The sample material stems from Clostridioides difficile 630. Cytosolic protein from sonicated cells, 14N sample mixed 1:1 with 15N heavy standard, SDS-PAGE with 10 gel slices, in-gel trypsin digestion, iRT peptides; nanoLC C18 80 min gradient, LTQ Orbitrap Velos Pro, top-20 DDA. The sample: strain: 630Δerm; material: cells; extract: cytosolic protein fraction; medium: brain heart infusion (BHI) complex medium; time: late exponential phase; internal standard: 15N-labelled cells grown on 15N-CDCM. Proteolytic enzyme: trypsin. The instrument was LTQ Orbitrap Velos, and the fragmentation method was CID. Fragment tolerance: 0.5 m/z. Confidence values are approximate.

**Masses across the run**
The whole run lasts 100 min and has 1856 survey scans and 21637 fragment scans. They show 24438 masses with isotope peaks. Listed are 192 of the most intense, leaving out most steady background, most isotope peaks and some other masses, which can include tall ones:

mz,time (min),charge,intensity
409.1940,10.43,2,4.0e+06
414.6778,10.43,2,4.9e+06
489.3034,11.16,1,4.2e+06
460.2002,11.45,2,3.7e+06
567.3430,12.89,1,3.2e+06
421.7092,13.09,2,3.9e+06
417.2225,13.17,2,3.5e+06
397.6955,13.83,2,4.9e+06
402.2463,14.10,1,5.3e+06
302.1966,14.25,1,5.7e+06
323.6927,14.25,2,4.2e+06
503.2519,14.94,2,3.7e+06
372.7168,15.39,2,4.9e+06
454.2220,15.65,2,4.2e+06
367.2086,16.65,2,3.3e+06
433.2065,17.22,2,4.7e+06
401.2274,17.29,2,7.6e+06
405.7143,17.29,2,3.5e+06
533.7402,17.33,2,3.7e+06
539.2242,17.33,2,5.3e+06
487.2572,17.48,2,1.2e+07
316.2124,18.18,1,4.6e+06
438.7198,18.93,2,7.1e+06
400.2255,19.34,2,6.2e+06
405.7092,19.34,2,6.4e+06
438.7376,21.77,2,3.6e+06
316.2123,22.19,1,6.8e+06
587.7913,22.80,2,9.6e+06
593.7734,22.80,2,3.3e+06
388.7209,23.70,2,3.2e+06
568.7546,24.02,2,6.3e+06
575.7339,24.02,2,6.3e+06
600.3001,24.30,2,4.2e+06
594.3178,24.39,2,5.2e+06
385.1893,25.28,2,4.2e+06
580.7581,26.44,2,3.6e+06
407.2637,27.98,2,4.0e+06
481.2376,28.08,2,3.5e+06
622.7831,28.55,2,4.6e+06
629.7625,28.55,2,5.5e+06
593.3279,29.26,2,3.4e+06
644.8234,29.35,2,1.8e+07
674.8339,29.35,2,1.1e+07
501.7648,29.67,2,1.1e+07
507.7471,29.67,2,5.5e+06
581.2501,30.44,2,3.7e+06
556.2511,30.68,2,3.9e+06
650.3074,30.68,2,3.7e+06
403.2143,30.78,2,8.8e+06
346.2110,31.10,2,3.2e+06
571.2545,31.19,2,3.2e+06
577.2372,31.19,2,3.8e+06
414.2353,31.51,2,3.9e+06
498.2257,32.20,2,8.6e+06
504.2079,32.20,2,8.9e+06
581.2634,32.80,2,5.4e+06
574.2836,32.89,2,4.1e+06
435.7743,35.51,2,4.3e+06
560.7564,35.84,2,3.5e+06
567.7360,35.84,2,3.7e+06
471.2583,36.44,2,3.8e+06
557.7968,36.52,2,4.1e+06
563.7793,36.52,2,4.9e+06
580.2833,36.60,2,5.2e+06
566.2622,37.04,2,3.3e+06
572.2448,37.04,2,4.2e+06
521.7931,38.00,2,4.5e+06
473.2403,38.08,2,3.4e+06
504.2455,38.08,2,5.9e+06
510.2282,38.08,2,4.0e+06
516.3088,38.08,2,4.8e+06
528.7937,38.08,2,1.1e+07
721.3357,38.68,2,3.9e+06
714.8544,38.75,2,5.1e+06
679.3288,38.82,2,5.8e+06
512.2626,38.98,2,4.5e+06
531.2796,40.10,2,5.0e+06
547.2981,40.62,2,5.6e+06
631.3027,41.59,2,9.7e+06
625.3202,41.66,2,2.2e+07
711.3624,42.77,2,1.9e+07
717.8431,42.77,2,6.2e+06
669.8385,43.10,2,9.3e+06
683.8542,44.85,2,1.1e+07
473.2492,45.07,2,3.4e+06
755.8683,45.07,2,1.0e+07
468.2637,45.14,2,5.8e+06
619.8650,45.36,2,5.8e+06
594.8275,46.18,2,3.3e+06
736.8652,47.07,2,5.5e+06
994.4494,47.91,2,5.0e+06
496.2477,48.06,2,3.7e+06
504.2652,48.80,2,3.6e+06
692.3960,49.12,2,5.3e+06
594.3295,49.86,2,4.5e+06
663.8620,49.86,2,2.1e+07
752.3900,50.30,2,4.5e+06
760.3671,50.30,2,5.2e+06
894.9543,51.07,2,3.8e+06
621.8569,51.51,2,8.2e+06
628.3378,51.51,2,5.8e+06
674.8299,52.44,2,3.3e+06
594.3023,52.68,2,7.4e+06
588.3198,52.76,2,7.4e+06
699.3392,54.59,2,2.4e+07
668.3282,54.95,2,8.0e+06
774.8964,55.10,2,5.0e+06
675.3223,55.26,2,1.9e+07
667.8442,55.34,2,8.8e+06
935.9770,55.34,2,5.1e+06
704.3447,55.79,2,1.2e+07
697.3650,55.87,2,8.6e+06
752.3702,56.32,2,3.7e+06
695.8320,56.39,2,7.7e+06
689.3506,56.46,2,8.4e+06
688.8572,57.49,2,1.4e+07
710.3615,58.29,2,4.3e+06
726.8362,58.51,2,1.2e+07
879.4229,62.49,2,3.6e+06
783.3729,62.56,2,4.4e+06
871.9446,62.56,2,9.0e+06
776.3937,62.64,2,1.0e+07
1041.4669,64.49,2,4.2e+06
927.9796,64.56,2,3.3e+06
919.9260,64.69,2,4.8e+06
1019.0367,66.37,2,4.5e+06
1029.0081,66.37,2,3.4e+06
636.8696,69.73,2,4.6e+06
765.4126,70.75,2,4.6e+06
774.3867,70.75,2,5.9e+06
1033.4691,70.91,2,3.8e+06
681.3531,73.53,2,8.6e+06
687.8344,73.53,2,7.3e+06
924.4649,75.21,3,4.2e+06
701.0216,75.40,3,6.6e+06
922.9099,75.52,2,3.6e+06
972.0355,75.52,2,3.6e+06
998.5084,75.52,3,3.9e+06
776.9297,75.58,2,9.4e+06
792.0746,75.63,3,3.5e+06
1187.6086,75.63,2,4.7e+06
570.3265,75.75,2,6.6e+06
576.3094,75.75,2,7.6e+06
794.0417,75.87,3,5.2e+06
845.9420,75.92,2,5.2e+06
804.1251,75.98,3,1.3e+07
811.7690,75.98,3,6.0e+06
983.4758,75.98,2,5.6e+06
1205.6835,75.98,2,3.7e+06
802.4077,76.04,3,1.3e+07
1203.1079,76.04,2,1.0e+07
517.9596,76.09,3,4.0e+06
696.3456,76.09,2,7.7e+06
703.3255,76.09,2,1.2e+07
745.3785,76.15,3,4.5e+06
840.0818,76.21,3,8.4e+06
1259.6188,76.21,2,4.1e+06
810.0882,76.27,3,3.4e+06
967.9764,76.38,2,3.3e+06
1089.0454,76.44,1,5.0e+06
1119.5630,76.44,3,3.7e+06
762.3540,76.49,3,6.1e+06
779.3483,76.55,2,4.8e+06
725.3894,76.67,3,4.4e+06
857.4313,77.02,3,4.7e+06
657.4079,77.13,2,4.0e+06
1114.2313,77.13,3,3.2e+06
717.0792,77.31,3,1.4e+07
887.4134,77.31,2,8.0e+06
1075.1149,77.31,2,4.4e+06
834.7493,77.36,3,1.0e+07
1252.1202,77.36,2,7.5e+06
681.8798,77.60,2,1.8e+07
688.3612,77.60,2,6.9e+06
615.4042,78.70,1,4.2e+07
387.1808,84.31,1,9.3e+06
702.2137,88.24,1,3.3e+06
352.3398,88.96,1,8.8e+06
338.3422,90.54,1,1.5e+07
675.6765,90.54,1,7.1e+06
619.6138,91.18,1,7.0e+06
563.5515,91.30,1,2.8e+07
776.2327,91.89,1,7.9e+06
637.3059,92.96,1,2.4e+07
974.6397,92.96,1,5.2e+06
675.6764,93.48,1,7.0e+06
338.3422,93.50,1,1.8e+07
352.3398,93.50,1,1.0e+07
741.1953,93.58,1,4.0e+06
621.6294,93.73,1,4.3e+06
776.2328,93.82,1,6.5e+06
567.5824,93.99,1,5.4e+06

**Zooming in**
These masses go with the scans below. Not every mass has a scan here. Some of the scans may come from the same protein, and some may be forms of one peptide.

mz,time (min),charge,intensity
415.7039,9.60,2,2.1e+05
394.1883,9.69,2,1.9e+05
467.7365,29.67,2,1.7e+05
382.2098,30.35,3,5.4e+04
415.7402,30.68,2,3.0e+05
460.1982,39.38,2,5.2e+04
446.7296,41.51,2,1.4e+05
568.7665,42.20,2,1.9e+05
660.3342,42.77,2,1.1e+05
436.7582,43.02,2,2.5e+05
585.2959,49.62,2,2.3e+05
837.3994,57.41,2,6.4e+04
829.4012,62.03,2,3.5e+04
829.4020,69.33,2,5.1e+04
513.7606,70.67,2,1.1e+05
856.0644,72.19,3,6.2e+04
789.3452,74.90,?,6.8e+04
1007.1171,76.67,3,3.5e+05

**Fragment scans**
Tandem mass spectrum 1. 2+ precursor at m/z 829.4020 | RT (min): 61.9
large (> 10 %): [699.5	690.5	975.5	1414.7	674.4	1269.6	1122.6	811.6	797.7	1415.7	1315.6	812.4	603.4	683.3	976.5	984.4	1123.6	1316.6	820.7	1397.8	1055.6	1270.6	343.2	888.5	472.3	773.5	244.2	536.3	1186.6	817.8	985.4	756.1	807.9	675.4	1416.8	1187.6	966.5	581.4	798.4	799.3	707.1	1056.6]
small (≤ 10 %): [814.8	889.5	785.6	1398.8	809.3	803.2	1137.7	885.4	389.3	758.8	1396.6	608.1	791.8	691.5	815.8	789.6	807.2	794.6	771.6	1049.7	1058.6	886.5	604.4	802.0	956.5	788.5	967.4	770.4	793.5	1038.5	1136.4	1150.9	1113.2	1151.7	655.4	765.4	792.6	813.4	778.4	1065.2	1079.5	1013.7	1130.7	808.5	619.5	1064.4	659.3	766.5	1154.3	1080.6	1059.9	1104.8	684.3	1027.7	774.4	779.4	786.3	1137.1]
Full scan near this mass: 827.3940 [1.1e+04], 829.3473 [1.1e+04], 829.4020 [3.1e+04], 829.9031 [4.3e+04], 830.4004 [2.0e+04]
Identified fragments:
* 699.5 = y12++
* 690.5 = y12-H2O++
* 975.5 = y9+
* 1414.7 = b12+
* 674.4 = y6+
* 1269.6 = y11+
* 1122.6 = y10+
* 1415.7 = b12+ isotope
* 1315.6 = b11+
* 603.4 = y5+
* 683.3 = b5+
* 976.5 = y9+ isotope
* 984.4 = b8+
* 1123.6 = y10+ isotope
* 1316.6 = b11+ isotope
* 820.7 = p-H2O++
* 1397.8 = y12+
* 1055.6 = b9+
* 1270.6 = y11+ isotope
* 343.2 = y3+
* 888.5 = y8+
* 472.3 = y4+
* 773.5 = y7+
* 244.2 = y2+
* 536.3 = b4+
* 1186.6 = b10+
* 985.4 = b8+ isotope
* 756.1 = y13++
* 675.4 = y6+ isotope
* 1187.6 = b10+ isotope
* 966.5 = b8-H2O+
* 1056.6 = b9+ isotope
* 889.5 = y8+ isotope
* 1398.8 = y12+ isotope
* 885.4 = b7+
* 389.3 = b3+
* 1396.6 = b12-H2O+
* 604.4 = y5+ isotope
* 956.5 = a8+
* 770.4 = b6+
* 1038.5 = b9-NH3+
* 655.4 = a5+
* 684.3 = b5+ isotope
* 774.4 = y7+ isotope
Candidates:
1. FIQM(+15.99)FSDVAMEVPK [0.99]
Protein: Pyruvate, phosphate dikinase (ppdK, Q181Z4)

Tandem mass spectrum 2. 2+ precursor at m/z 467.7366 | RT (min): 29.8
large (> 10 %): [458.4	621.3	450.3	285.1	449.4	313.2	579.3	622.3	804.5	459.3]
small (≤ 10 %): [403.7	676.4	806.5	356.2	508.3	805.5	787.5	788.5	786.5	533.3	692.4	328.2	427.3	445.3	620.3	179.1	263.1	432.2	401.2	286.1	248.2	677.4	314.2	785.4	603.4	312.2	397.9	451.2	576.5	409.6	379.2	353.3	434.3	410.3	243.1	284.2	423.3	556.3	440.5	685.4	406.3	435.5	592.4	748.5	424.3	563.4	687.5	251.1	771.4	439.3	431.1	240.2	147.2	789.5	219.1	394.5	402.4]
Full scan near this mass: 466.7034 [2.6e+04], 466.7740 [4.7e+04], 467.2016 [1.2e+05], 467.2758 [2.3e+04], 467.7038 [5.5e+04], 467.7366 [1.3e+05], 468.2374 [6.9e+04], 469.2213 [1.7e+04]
Identified fragments:
* 458.4 = p-H2O++
* 579.3 = y5+
* 403.7 = y7++
* 806.5 = y7+
* 356.2 = b4+
* 508.3 = y4+
* 692.4 = y6+
* 328.2 = a4+
* 427.3 = b5+
* 248.2 = y2+
Candidates:
1. GANLAEMTK [0.99]
Protein: Pyruvate, phosphate dikinase (ppdK, Q181Z4)

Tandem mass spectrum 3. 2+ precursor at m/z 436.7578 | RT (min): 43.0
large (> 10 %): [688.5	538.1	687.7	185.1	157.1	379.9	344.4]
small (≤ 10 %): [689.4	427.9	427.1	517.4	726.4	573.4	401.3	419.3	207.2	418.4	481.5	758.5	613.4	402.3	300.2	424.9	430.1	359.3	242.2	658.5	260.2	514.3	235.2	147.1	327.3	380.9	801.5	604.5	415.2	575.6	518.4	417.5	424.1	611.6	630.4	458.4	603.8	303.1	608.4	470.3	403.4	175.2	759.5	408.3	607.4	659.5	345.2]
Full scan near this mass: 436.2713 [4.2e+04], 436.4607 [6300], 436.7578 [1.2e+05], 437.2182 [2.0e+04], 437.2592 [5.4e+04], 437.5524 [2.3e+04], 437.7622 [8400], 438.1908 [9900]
Identified fragments:
* 688.5 = y6+
* 185.1 = b2+
* 157.1 = a2+
* 689.4 = y6+ isotope
* 427.9 = p-H2O++
* 726.4 = b7+
* 573.4 = y5+
* 401.3 = y7++
* 613.4 = b6+
* 300.2 = b3+
* 359.3 = y3+
Candidates:
1. ALDDVVIK [0.99]
Protein: Pyruvate, phosphate dikinase (ppdK, Q181Z4)

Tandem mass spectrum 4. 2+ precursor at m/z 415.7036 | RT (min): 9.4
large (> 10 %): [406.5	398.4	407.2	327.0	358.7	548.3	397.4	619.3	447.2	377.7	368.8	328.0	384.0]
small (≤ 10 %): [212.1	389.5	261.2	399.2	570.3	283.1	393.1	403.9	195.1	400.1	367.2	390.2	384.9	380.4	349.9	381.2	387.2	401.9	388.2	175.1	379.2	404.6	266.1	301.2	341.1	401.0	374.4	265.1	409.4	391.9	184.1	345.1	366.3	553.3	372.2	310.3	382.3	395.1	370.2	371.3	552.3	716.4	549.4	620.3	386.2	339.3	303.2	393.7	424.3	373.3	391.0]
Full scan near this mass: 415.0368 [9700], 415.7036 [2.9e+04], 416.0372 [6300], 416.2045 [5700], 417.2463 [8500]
Identified fragments:
* 406.5 = p-H2O++
* 358.7 = y7++
* 548.3 = y5+
* 619.3 = y6+
* 447.2 = y4+
* 212.1 = b2+
* 261.2 = y2+
* 570.3 = b6+
* 283.1 = b3+
* 195.1 = b2-NH3+
* 367.2 = b4-NH3+
* 390.2 = y3+
* 266.1 = b3-NH3+
* 549.4 = y5+ isotope
* 620.3 = y6+ isotope
Candidates:
1. NPATGENK [0.99]
Protein: Pyruvate, phosphate dikinase (ppdK, Q181Z4)

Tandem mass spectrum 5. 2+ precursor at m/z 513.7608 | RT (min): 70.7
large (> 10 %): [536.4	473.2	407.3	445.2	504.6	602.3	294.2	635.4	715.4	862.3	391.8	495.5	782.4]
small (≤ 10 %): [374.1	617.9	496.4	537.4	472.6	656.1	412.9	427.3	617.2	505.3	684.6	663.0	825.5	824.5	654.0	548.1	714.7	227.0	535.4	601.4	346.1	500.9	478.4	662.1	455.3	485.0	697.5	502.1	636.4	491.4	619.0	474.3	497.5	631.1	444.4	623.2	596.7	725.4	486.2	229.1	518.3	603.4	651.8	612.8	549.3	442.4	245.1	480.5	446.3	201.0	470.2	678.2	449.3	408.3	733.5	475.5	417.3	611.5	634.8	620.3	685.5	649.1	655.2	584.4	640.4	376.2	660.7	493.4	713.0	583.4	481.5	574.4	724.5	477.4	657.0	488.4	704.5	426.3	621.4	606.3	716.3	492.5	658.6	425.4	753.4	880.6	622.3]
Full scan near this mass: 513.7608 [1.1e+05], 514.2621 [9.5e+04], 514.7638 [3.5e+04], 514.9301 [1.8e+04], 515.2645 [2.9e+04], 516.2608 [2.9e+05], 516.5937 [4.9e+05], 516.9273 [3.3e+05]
Identified fragments:
* 536.4 = y4+
* 473.2 = b4-H2O+
* 407.3 = y3+
* 504.6 = p-H2O++
* 602.3 = b5-H2O+
* 294.2 = y2+
* 635.4 = y5+
* 715.4 = b6-H2O+
* 862.3 = b7-H2O+
* 391.8 = y6++
* 782.4 = y6+
* 374.1 = b3-H2O+
* 537.4 = y4+ isotope
* 227.0 = b2-H2O+
* 636.4 = y5+ isotope
* 474.3 = b4-H2O+ isotope
* 603.4 = b5-H2O+ isotope
* 408.3 = y3+ isotope
* 716.3 = b6-H2O+ isotope
Candidates:
1. EDFVELFK [0.99]
Protein: Pyruvate, phosphate dikinase (ppdK, Q181Z4)

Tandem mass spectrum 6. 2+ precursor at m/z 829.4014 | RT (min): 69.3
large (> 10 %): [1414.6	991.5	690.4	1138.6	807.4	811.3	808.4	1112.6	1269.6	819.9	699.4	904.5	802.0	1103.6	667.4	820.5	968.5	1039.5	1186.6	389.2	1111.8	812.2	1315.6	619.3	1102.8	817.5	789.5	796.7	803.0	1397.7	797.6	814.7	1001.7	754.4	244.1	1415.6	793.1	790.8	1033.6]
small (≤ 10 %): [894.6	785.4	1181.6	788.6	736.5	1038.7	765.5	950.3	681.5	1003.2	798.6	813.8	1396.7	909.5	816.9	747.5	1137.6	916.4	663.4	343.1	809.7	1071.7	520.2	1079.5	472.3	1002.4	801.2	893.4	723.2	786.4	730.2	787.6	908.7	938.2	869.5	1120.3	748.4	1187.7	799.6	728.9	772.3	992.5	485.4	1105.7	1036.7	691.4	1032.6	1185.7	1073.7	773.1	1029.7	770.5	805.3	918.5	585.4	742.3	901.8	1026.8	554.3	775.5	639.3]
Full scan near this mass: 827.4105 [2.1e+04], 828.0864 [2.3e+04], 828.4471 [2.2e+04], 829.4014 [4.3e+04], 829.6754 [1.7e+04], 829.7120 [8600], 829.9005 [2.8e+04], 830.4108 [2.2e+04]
The same precursor as scan 1, but 7 min later. A modification may sit on another residue here, which would move the fragments between the two sites. Recurring here: that scan's b10+, b11+, b12+, y2+, y4+, y11+, y12+ and y12++.
Identified fragments:
* 1414.6 = b12+
* 991.5 = y9+
* 690.4 = y6+
* 1138.6 = y10+
* 1269.6 = y11+
* 699.4 = y12++
* 904.5 = y8+
* 667.4 = b5+
* 820.5 = p-H2O++
* 968.5 = b8+
* 1039.5 = b9+
* 1186.6 = b10+
* 389.2 = b3+
* 1315.6 = b11+
* 619.3 = y5+
* 789.5 = y7+
* 1397.7 = y12+
* 754.4 = b6+
* 244.1 = y2+
* 1415.6 = b12+ isotope
* 736.5 = b6-H2O+
* 1396.7 = b12-H2O+
* 520.2 = b4+
* 472.3 = y4+
* 869.5 = b7+
* 1187.7 = b10+ isotope
* 992.5 = y9+ isotope
* 691.4 = y6+ isotope
* 639.3 = a5+
Candidates:
1. FIQMFSDVAM(+15.99)EVPK [0.99]
Protein: Pyruvate, phosphate dikinase (ppdK, Q181Z4)

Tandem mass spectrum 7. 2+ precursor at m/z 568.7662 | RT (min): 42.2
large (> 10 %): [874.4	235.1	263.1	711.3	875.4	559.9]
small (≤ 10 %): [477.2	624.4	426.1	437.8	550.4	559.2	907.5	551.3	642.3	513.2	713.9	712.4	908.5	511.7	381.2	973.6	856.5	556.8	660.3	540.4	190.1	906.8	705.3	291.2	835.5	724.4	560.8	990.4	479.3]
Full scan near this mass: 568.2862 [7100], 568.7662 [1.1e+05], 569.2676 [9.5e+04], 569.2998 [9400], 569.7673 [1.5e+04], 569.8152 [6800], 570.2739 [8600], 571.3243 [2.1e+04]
Identified fragments:
* 874.4 = y8+
* 235.1 = a2+
* 263.1 = b2+
* 711.3 = y7+
* 875.4 = y8+ isotope
* 559.9 = p-H2O++
* 477.2 = y5+
* 624.4 = y6+
* 426.1 = b3+
* 437.8 = y8++
* 642.3 = b5-H2O+
* 513.2 = b4+
* 712.4 = y7+ isotope
* 973.6 = y9+
* 660.3 = b5+
* 291.2 = y3+
Candidates:
1. YVYSFGEGSK [0.99]
Protein: Pyruvate, phosphate dikinase (ppdK, Q181Z4)

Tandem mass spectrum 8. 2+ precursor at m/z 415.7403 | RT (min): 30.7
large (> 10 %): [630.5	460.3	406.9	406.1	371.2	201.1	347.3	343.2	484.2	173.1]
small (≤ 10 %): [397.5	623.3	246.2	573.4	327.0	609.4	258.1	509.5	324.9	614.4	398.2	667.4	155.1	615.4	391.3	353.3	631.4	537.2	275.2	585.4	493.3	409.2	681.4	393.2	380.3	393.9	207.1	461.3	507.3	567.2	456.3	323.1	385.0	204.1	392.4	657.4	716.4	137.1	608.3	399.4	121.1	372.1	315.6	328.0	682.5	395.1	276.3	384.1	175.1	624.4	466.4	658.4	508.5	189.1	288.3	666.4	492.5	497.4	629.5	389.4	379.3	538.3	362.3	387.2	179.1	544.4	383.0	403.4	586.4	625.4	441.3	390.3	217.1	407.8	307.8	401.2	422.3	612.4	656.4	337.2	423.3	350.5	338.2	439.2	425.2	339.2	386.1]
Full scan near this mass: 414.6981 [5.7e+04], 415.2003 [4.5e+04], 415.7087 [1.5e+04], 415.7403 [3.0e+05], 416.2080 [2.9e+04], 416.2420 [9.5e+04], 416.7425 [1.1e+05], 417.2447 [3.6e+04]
Identified fragments:
* 630.5 = y6+
* 460.3 = y4+
* 406.9 = p-H2O++
* 371.2 = b4+
* 201.1 = b2+
* 347.3 = y3+
* 343.2 = a4+
* 484.2 = b5+
* 173.1 = a2+
* 246.2 = y2+
* 573.4 = y5+
* 258.1 = b3+
* 353.3 = b4-H2O+
* 631.4 = y6+ isotope
* 585.4 = b6+
* 461.3 = y4+ isotope
* 372.1 = b4+ isotope
* 586.4 = b6+ isotope
Candidates:
1. AEGILTAR [0.99]
Protein: Pyruvate, phosphate dikinase (ppdK, Q181Z4)

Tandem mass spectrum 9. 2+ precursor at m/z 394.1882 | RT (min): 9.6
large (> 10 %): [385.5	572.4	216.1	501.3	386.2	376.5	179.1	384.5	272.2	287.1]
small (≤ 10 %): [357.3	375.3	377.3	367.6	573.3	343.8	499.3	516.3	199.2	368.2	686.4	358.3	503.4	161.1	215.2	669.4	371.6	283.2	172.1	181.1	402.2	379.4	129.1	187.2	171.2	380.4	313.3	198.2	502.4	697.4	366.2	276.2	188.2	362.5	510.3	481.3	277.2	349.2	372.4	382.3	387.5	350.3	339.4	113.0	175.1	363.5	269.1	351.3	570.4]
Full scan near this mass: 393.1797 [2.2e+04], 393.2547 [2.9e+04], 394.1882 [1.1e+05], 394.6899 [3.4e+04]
Identified fragments:
* 385.5 = p-H2O++
* 572.4 = y5+
* 216.1 = b2+
* 501.3 = y4+
* 386.2 = y3+
* 272.2 = y2+
* 287.1 = b3+
* 573.3 = y5+ isotope
* 343.8 = y6++
* 499.3 = b5-NH3+
* 516.3 = b5+
* 199.2 = b2-NH3+
* 368.2 = y3-H2O+
* 686.4 = y6+
* 669.4 = y6-NH3+
* 502.4 = y4+ isotope
Candidates:
1. TNADNPR [0.99]
Protein: Pyruvate, phosphate dikinase (ppdK, Q181Z4)

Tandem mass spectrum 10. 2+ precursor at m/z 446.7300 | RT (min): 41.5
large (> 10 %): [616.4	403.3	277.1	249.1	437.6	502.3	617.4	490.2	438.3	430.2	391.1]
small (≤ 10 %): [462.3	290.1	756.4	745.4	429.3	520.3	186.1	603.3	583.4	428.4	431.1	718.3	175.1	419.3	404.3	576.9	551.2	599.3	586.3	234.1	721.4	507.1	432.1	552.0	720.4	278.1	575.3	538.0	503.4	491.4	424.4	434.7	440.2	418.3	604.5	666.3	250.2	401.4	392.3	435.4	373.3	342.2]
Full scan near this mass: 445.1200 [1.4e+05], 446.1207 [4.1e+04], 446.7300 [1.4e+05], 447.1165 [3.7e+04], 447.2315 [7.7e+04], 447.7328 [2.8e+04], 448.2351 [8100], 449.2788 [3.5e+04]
Identified fragments:
* 616.4 = y5+
* 403.3 = y3+
* 277.1 = b2+
* 249.1 = a2+
* 437.6 = p-H2O++
* 502.3 = y4+
* 617.4 = y5+ isotope
* 490.2 = b4+
* 391.1 = b3+
* 462.3 = a4+
* 290.1 = y2+
* 745.4 = y6+
* 603.3 = b5+
* 718.3 = b6+
* 175.1 = y1+
* 404.3 = y3+ isotope
* 599.3 = y5-NH3+
* 586.3 = b5-NH3+
* 503.4 = y4+ isotope
* 491.4 = b4+ isotope
* 604.5 = b5+ isotope
* 392.3 = b3+ isotope
Candidates:
1. FENVLDR [0.99]
Protein: Pyruvate, phosphate dikinase (ppdK, Q181Z4)

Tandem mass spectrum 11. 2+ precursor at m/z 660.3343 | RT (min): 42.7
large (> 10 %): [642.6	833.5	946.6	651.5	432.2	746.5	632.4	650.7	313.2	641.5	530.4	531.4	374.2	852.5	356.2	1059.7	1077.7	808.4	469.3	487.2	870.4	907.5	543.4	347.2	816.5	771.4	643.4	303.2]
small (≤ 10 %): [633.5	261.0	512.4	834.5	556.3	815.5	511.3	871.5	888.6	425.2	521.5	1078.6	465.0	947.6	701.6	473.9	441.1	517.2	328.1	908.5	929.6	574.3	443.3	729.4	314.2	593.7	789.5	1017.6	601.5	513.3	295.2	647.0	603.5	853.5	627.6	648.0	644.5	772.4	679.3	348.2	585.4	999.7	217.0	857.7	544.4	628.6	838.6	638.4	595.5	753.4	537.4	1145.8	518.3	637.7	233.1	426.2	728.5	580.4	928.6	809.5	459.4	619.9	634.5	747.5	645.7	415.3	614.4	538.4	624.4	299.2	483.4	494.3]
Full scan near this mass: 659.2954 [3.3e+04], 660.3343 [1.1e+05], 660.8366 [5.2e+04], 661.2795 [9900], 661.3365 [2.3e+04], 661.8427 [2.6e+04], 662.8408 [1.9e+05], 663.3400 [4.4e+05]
Identified fragments:
* 833.5 = y7+
* 946.6 = y8+
* 651.5 = p-H2O++
* 432.2 = y3+
* 746.5 = y6+
* 632.4 = y5+
* 530.4 = y9++
* 531.4 = y4+
* 374.2 = b3+
* 356.2 = b3-H2O+
* 1059.7 = y9+
* 469.3 = b4-H2O+
* 487.2 = b4+
* 870.4 = b8-H2O+
* 816.5 = y7-NH3+
* 771.4 = b7-H2O+
* 303.2 = y2+
* 633.5 = y5+ isotope
* 261.0 = b2+
* 834.5 = y7+ isotope
* 556.3 = b5-H2O+
* 815.5 = y7-H2O+
* 888.6 = b8+
* 947.6 = y8+ isotope
* 929.6 = y8-NH3+
* 574.3 = b5+
* 729.4 = y6-NH3+
* 789.5 = b7+
* 1017.6 = b9+
* 1145.8 = b10+
* 233.1 = a2+
* 728.5 = y6-H2O+
* 928.6 = y8-H2O+
* 747.5 = y6+ isotope
* 415.3 = y3-NH3+
* 614.4 = y5-H2O+
Candidates:
1. EMILSNTVEQR [0.99]
Protein: Pyruvate, phosphate dikinase (ppdK, Q181Z4)

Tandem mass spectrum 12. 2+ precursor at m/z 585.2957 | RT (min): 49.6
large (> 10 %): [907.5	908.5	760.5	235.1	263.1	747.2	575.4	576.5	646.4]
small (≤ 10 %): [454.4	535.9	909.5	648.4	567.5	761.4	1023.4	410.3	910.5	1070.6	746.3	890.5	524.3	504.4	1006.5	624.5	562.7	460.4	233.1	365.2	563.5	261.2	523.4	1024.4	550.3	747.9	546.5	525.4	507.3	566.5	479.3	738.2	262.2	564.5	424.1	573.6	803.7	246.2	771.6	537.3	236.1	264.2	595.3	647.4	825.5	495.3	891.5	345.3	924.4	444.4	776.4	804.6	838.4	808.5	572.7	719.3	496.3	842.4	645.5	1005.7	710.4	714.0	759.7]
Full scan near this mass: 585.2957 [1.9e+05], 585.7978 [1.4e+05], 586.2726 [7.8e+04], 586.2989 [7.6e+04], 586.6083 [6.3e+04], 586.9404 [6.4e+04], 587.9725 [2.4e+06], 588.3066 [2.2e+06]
Identified fragments:
* 907.5 = y8+
* 908.5 = y8+ isotope
* 760.5 = y7+
* 235.1 = a2+
* 263.1 = b2+
* 575.4 = y5+
* 646.4 = y6+
* 454.4 = y8++
* 535.9 = y9++
* 761.4 = y7+ isotope
* 1023.4 = b9+
* 410.3 = b3+
* 1070.6 = y9+
* 890.5 = y8-NH3+
* 524.3 = b4+
* 1006.5 = b9-NH3+
* 460.4 = y4+
* 1024.4 = b9+ isotope
* 647.4 = y6+ isotope
* 891.5 = y8-NH3+ isotope
Candidates:
1. VYFNADDVVK [0.99]
Protein: Pyruvate, phosphate dikinase (ppdK, Q181Z4)

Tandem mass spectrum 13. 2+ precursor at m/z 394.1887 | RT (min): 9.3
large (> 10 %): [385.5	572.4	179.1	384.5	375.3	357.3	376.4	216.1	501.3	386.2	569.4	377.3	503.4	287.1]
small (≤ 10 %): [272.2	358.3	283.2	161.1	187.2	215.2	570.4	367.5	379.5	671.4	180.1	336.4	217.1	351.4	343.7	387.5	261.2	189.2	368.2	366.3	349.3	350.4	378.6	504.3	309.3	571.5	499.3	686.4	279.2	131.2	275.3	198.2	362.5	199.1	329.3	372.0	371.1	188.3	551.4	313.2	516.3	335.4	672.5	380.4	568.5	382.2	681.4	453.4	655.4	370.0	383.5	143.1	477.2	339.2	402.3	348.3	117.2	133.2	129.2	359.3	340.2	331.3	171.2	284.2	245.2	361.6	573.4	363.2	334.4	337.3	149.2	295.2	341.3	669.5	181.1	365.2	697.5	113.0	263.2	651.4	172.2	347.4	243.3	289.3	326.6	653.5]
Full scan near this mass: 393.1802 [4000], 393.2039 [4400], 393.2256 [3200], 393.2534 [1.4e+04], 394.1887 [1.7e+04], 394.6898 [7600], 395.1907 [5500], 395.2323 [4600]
Same precursor as scan 9 and at about the same time. The peaks in common include scan 9's b2+, b3+, b5+, y2+, y3+, y4+, y5+ and y6+.
Identified fragments:
* 385.5 = p-H2O++
* 572.4 = y5+
* 216.1 = b2+
* 501.3 = y4+
* 386.2 = y3+
* 287.1 = b3+
* 272.2 = y2+
* 368.2 = y3-H2O+
* 499.3 = b5-NH3+
* 686.4 = y6+
* 198.2 = b2-H2O+
* 516.3 = b5+
* 573.4 = y5+ isotope
Candidates:
1. TNADNPR [0.95]
Protein: Pyruvate, phosphate dikinase (ppdK, Q181Z4)

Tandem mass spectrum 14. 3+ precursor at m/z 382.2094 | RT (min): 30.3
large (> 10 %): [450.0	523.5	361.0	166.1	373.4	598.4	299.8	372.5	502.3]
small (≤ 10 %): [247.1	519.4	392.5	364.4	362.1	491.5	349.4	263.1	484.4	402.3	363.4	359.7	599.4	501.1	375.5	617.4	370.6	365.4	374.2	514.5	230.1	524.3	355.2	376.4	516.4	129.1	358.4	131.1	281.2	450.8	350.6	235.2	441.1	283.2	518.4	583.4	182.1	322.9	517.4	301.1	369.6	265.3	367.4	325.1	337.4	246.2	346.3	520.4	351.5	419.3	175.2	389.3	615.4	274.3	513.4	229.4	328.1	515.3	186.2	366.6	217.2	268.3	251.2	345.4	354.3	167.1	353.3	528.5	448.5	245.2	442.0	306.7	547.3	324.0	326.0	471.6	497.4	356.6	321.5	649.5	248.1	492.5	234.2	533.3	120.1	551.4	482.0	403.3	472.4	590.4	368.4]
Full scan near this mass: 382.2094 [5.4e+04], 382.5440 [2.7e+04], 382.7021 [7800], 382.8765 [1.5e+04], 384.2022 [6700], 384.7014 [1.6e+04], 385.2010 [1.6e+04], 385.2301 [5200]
Identified fragments:
* 450.0 = y8++
* 523.5 = y9++
* 598.4 = y5+
* 299.8 = y5++
* 372.5 = b7++
* 247.1 = b2+
* 402.3 = y3+
* 599.4 = y5+ isotope
* 419.3 = b4+
* 403.3 = y3+ isotope
Candidates:
1. VM(+15.99)DGKPVNIR [0.99]
Protein: Pyruvate, phosphate dikinase (ppdK, Q181Z4)

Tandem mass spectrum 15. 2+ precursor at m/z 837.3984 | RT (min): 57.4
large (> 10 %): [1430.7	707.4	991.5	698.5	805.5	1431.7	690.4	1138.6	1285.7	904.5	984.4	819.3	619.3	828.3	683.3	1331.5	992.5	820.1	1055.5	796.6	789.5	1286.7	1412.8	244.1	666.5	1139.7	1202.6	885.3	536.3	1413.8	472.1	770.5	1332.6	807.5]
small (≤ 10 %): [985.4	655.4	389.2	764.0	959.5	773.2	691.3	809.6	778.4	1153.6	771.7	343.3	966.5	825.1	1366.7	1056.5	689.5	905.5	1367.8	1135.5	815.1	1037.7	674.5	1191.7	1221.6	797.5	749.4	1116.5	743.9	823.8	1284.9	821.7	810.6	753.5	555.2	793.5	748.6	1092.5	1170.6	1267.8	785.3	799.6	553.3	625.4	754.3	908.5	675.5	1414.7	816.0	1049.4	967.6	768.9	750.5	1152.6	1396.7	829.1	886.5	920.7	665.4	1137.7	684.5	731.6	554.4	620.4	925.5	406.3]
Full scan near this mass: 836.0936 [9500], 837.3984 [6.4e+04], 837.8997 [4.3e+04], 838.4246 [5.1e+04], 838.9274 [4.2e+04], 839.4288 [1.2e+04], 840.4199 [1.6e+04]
Compared with scan 1, the neutral mass is about 15.99 Da heavier. Shared peaks include that scan's b4+, b5+, b6+, b7+, b8+, b9+, y2+ and y3+. Shifted by that mass: that scan's b10+ to 1202.6, b11+ to 1331.5, b12+ to 1430.7, y5+ to 619.3, y6+ to 690.4.
Identified fragments:
* 1430.7 = b12+
* 707.4 = y12++
* 991.5 = y9+
* 698.5 = y12-H2O++
* 1431.7 = b12+ isotope
* 690.4 = y6+
* 1138.6 = y10+
* 1285.7 = y11+
* 904.5 = y8+
* 984.4 = b8+
* 619.3 = y5+
* 828.3 = p-H2O++
* 683.3 = b5+
* 1331.5 = b11+
* 992.5 = y9+ isotope
* 1055.5 = b9+
* 789.5 = y7+
* 1286.7 = y11+ isotope
* 244.1 = y2+
* 666.5 = b5-NH3+
* 1139.7 = y10+ isotope
* 1202.6 = b10+
* 885.3 = b7+
* 536.3 = b4+
* 770.5 = b6+
* 1332.6 = b11+ isotope
* 985.4 = b8+ isotope
* 655.4 = a5+
* 389.2 = b3+
* 764.0 = y13++
* 691.3 = y6+ isotope
* 343.3 = y3+
* 966.5 = b8-H2O+
* 1056.5 = b9+ isotope
* 905.5 = y8+ isotope
* 1396.7 = y12-NH3+
* 665.4 = b5-H2O+
* 684.5 = b5+ isotope
* 620.4 = y5+ isotope
Candidates:
1. FIQM(+15.99)FSDVAM(+15.99)EVPK [0.99]
Protein: Pyruvate, phosphate dikinase (ppdK, Q181Z4)

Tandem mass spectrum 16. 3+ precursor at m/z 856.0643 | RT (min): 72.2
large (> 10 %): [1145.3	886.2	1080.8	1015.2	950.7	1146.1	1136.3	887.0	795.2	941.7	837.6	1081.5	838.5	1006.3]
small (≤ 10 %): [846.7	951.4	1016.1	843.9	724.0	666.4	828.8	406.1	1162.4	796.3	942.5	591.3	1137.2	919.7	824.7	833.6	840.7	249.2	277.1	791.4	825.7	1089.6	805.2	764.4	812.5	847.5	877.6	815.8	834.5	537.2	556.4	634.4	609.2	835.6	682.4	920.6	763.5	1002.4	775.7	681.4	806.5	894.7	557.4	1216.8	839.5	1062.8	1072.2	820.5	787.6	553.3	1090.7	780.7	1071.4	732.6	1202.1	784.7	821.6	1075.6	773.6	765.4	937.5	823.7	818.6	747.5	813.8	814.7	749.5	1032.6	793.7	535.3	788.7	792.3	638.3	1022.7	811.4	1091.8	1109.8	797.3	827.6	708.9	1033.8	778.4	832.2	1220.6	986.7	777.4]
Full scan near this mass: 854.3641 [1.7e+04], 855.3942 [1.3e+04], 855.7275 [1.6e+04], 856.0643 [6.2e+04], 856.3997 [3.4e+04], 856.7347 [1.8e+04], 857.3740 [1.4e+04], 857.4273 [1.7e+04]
Identified fragments: none
Candidates: unknown

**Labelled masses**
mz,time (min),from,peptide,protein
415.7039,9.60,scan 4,NPATGENK,ppdK
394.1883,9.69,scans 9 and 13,TNADNPR,ppdK
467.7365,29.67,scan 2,GANLAEMTK,ppdK
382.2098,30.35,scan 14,VM(+15.99)DGKPVNIR,ppdK
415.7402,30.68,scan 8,AEGILTAR,ppdK
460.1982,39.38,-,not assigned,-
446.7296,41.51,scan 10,FENVLDR,ppdK
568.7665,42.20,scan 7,YVYSFGEGSK,ppdK
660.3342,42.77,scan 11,EMILSNTVEQR,ppdK
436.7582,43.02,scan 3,ALDDVVIK,ppdK
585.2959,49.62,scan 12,VYFNADDVVK,ppdK
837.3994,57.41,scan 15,FIQM(+15.99)FSDVAM(+15.99)EVPK,ppdK
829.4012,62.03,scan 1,FIQM(+15.99)FSDVAMEVPK,ppdK
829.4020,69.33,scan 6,FIQMFSDVAM(+15.99)EVPK,ppdK
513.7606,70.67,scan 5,EDFVELFK,ppdK
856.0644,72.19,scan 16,not assigned,-
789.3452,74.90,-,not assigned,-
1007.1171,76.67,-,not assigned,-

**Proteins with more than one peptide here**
- Scans 1, 2, 3, 4, 5, 6, 7, 8, 9, 10, 11, 12, 13, 14 and 15: 12 peptides of Pyruvate, phosphate dikinase (ppdK, Q181Z4). These scans cover residues 5-14, 24-32, 137-150, 153-159, 260-267, 407-416, 442-449, 485-492, 539-545, 578-588 and 601-618 of its 875 residues.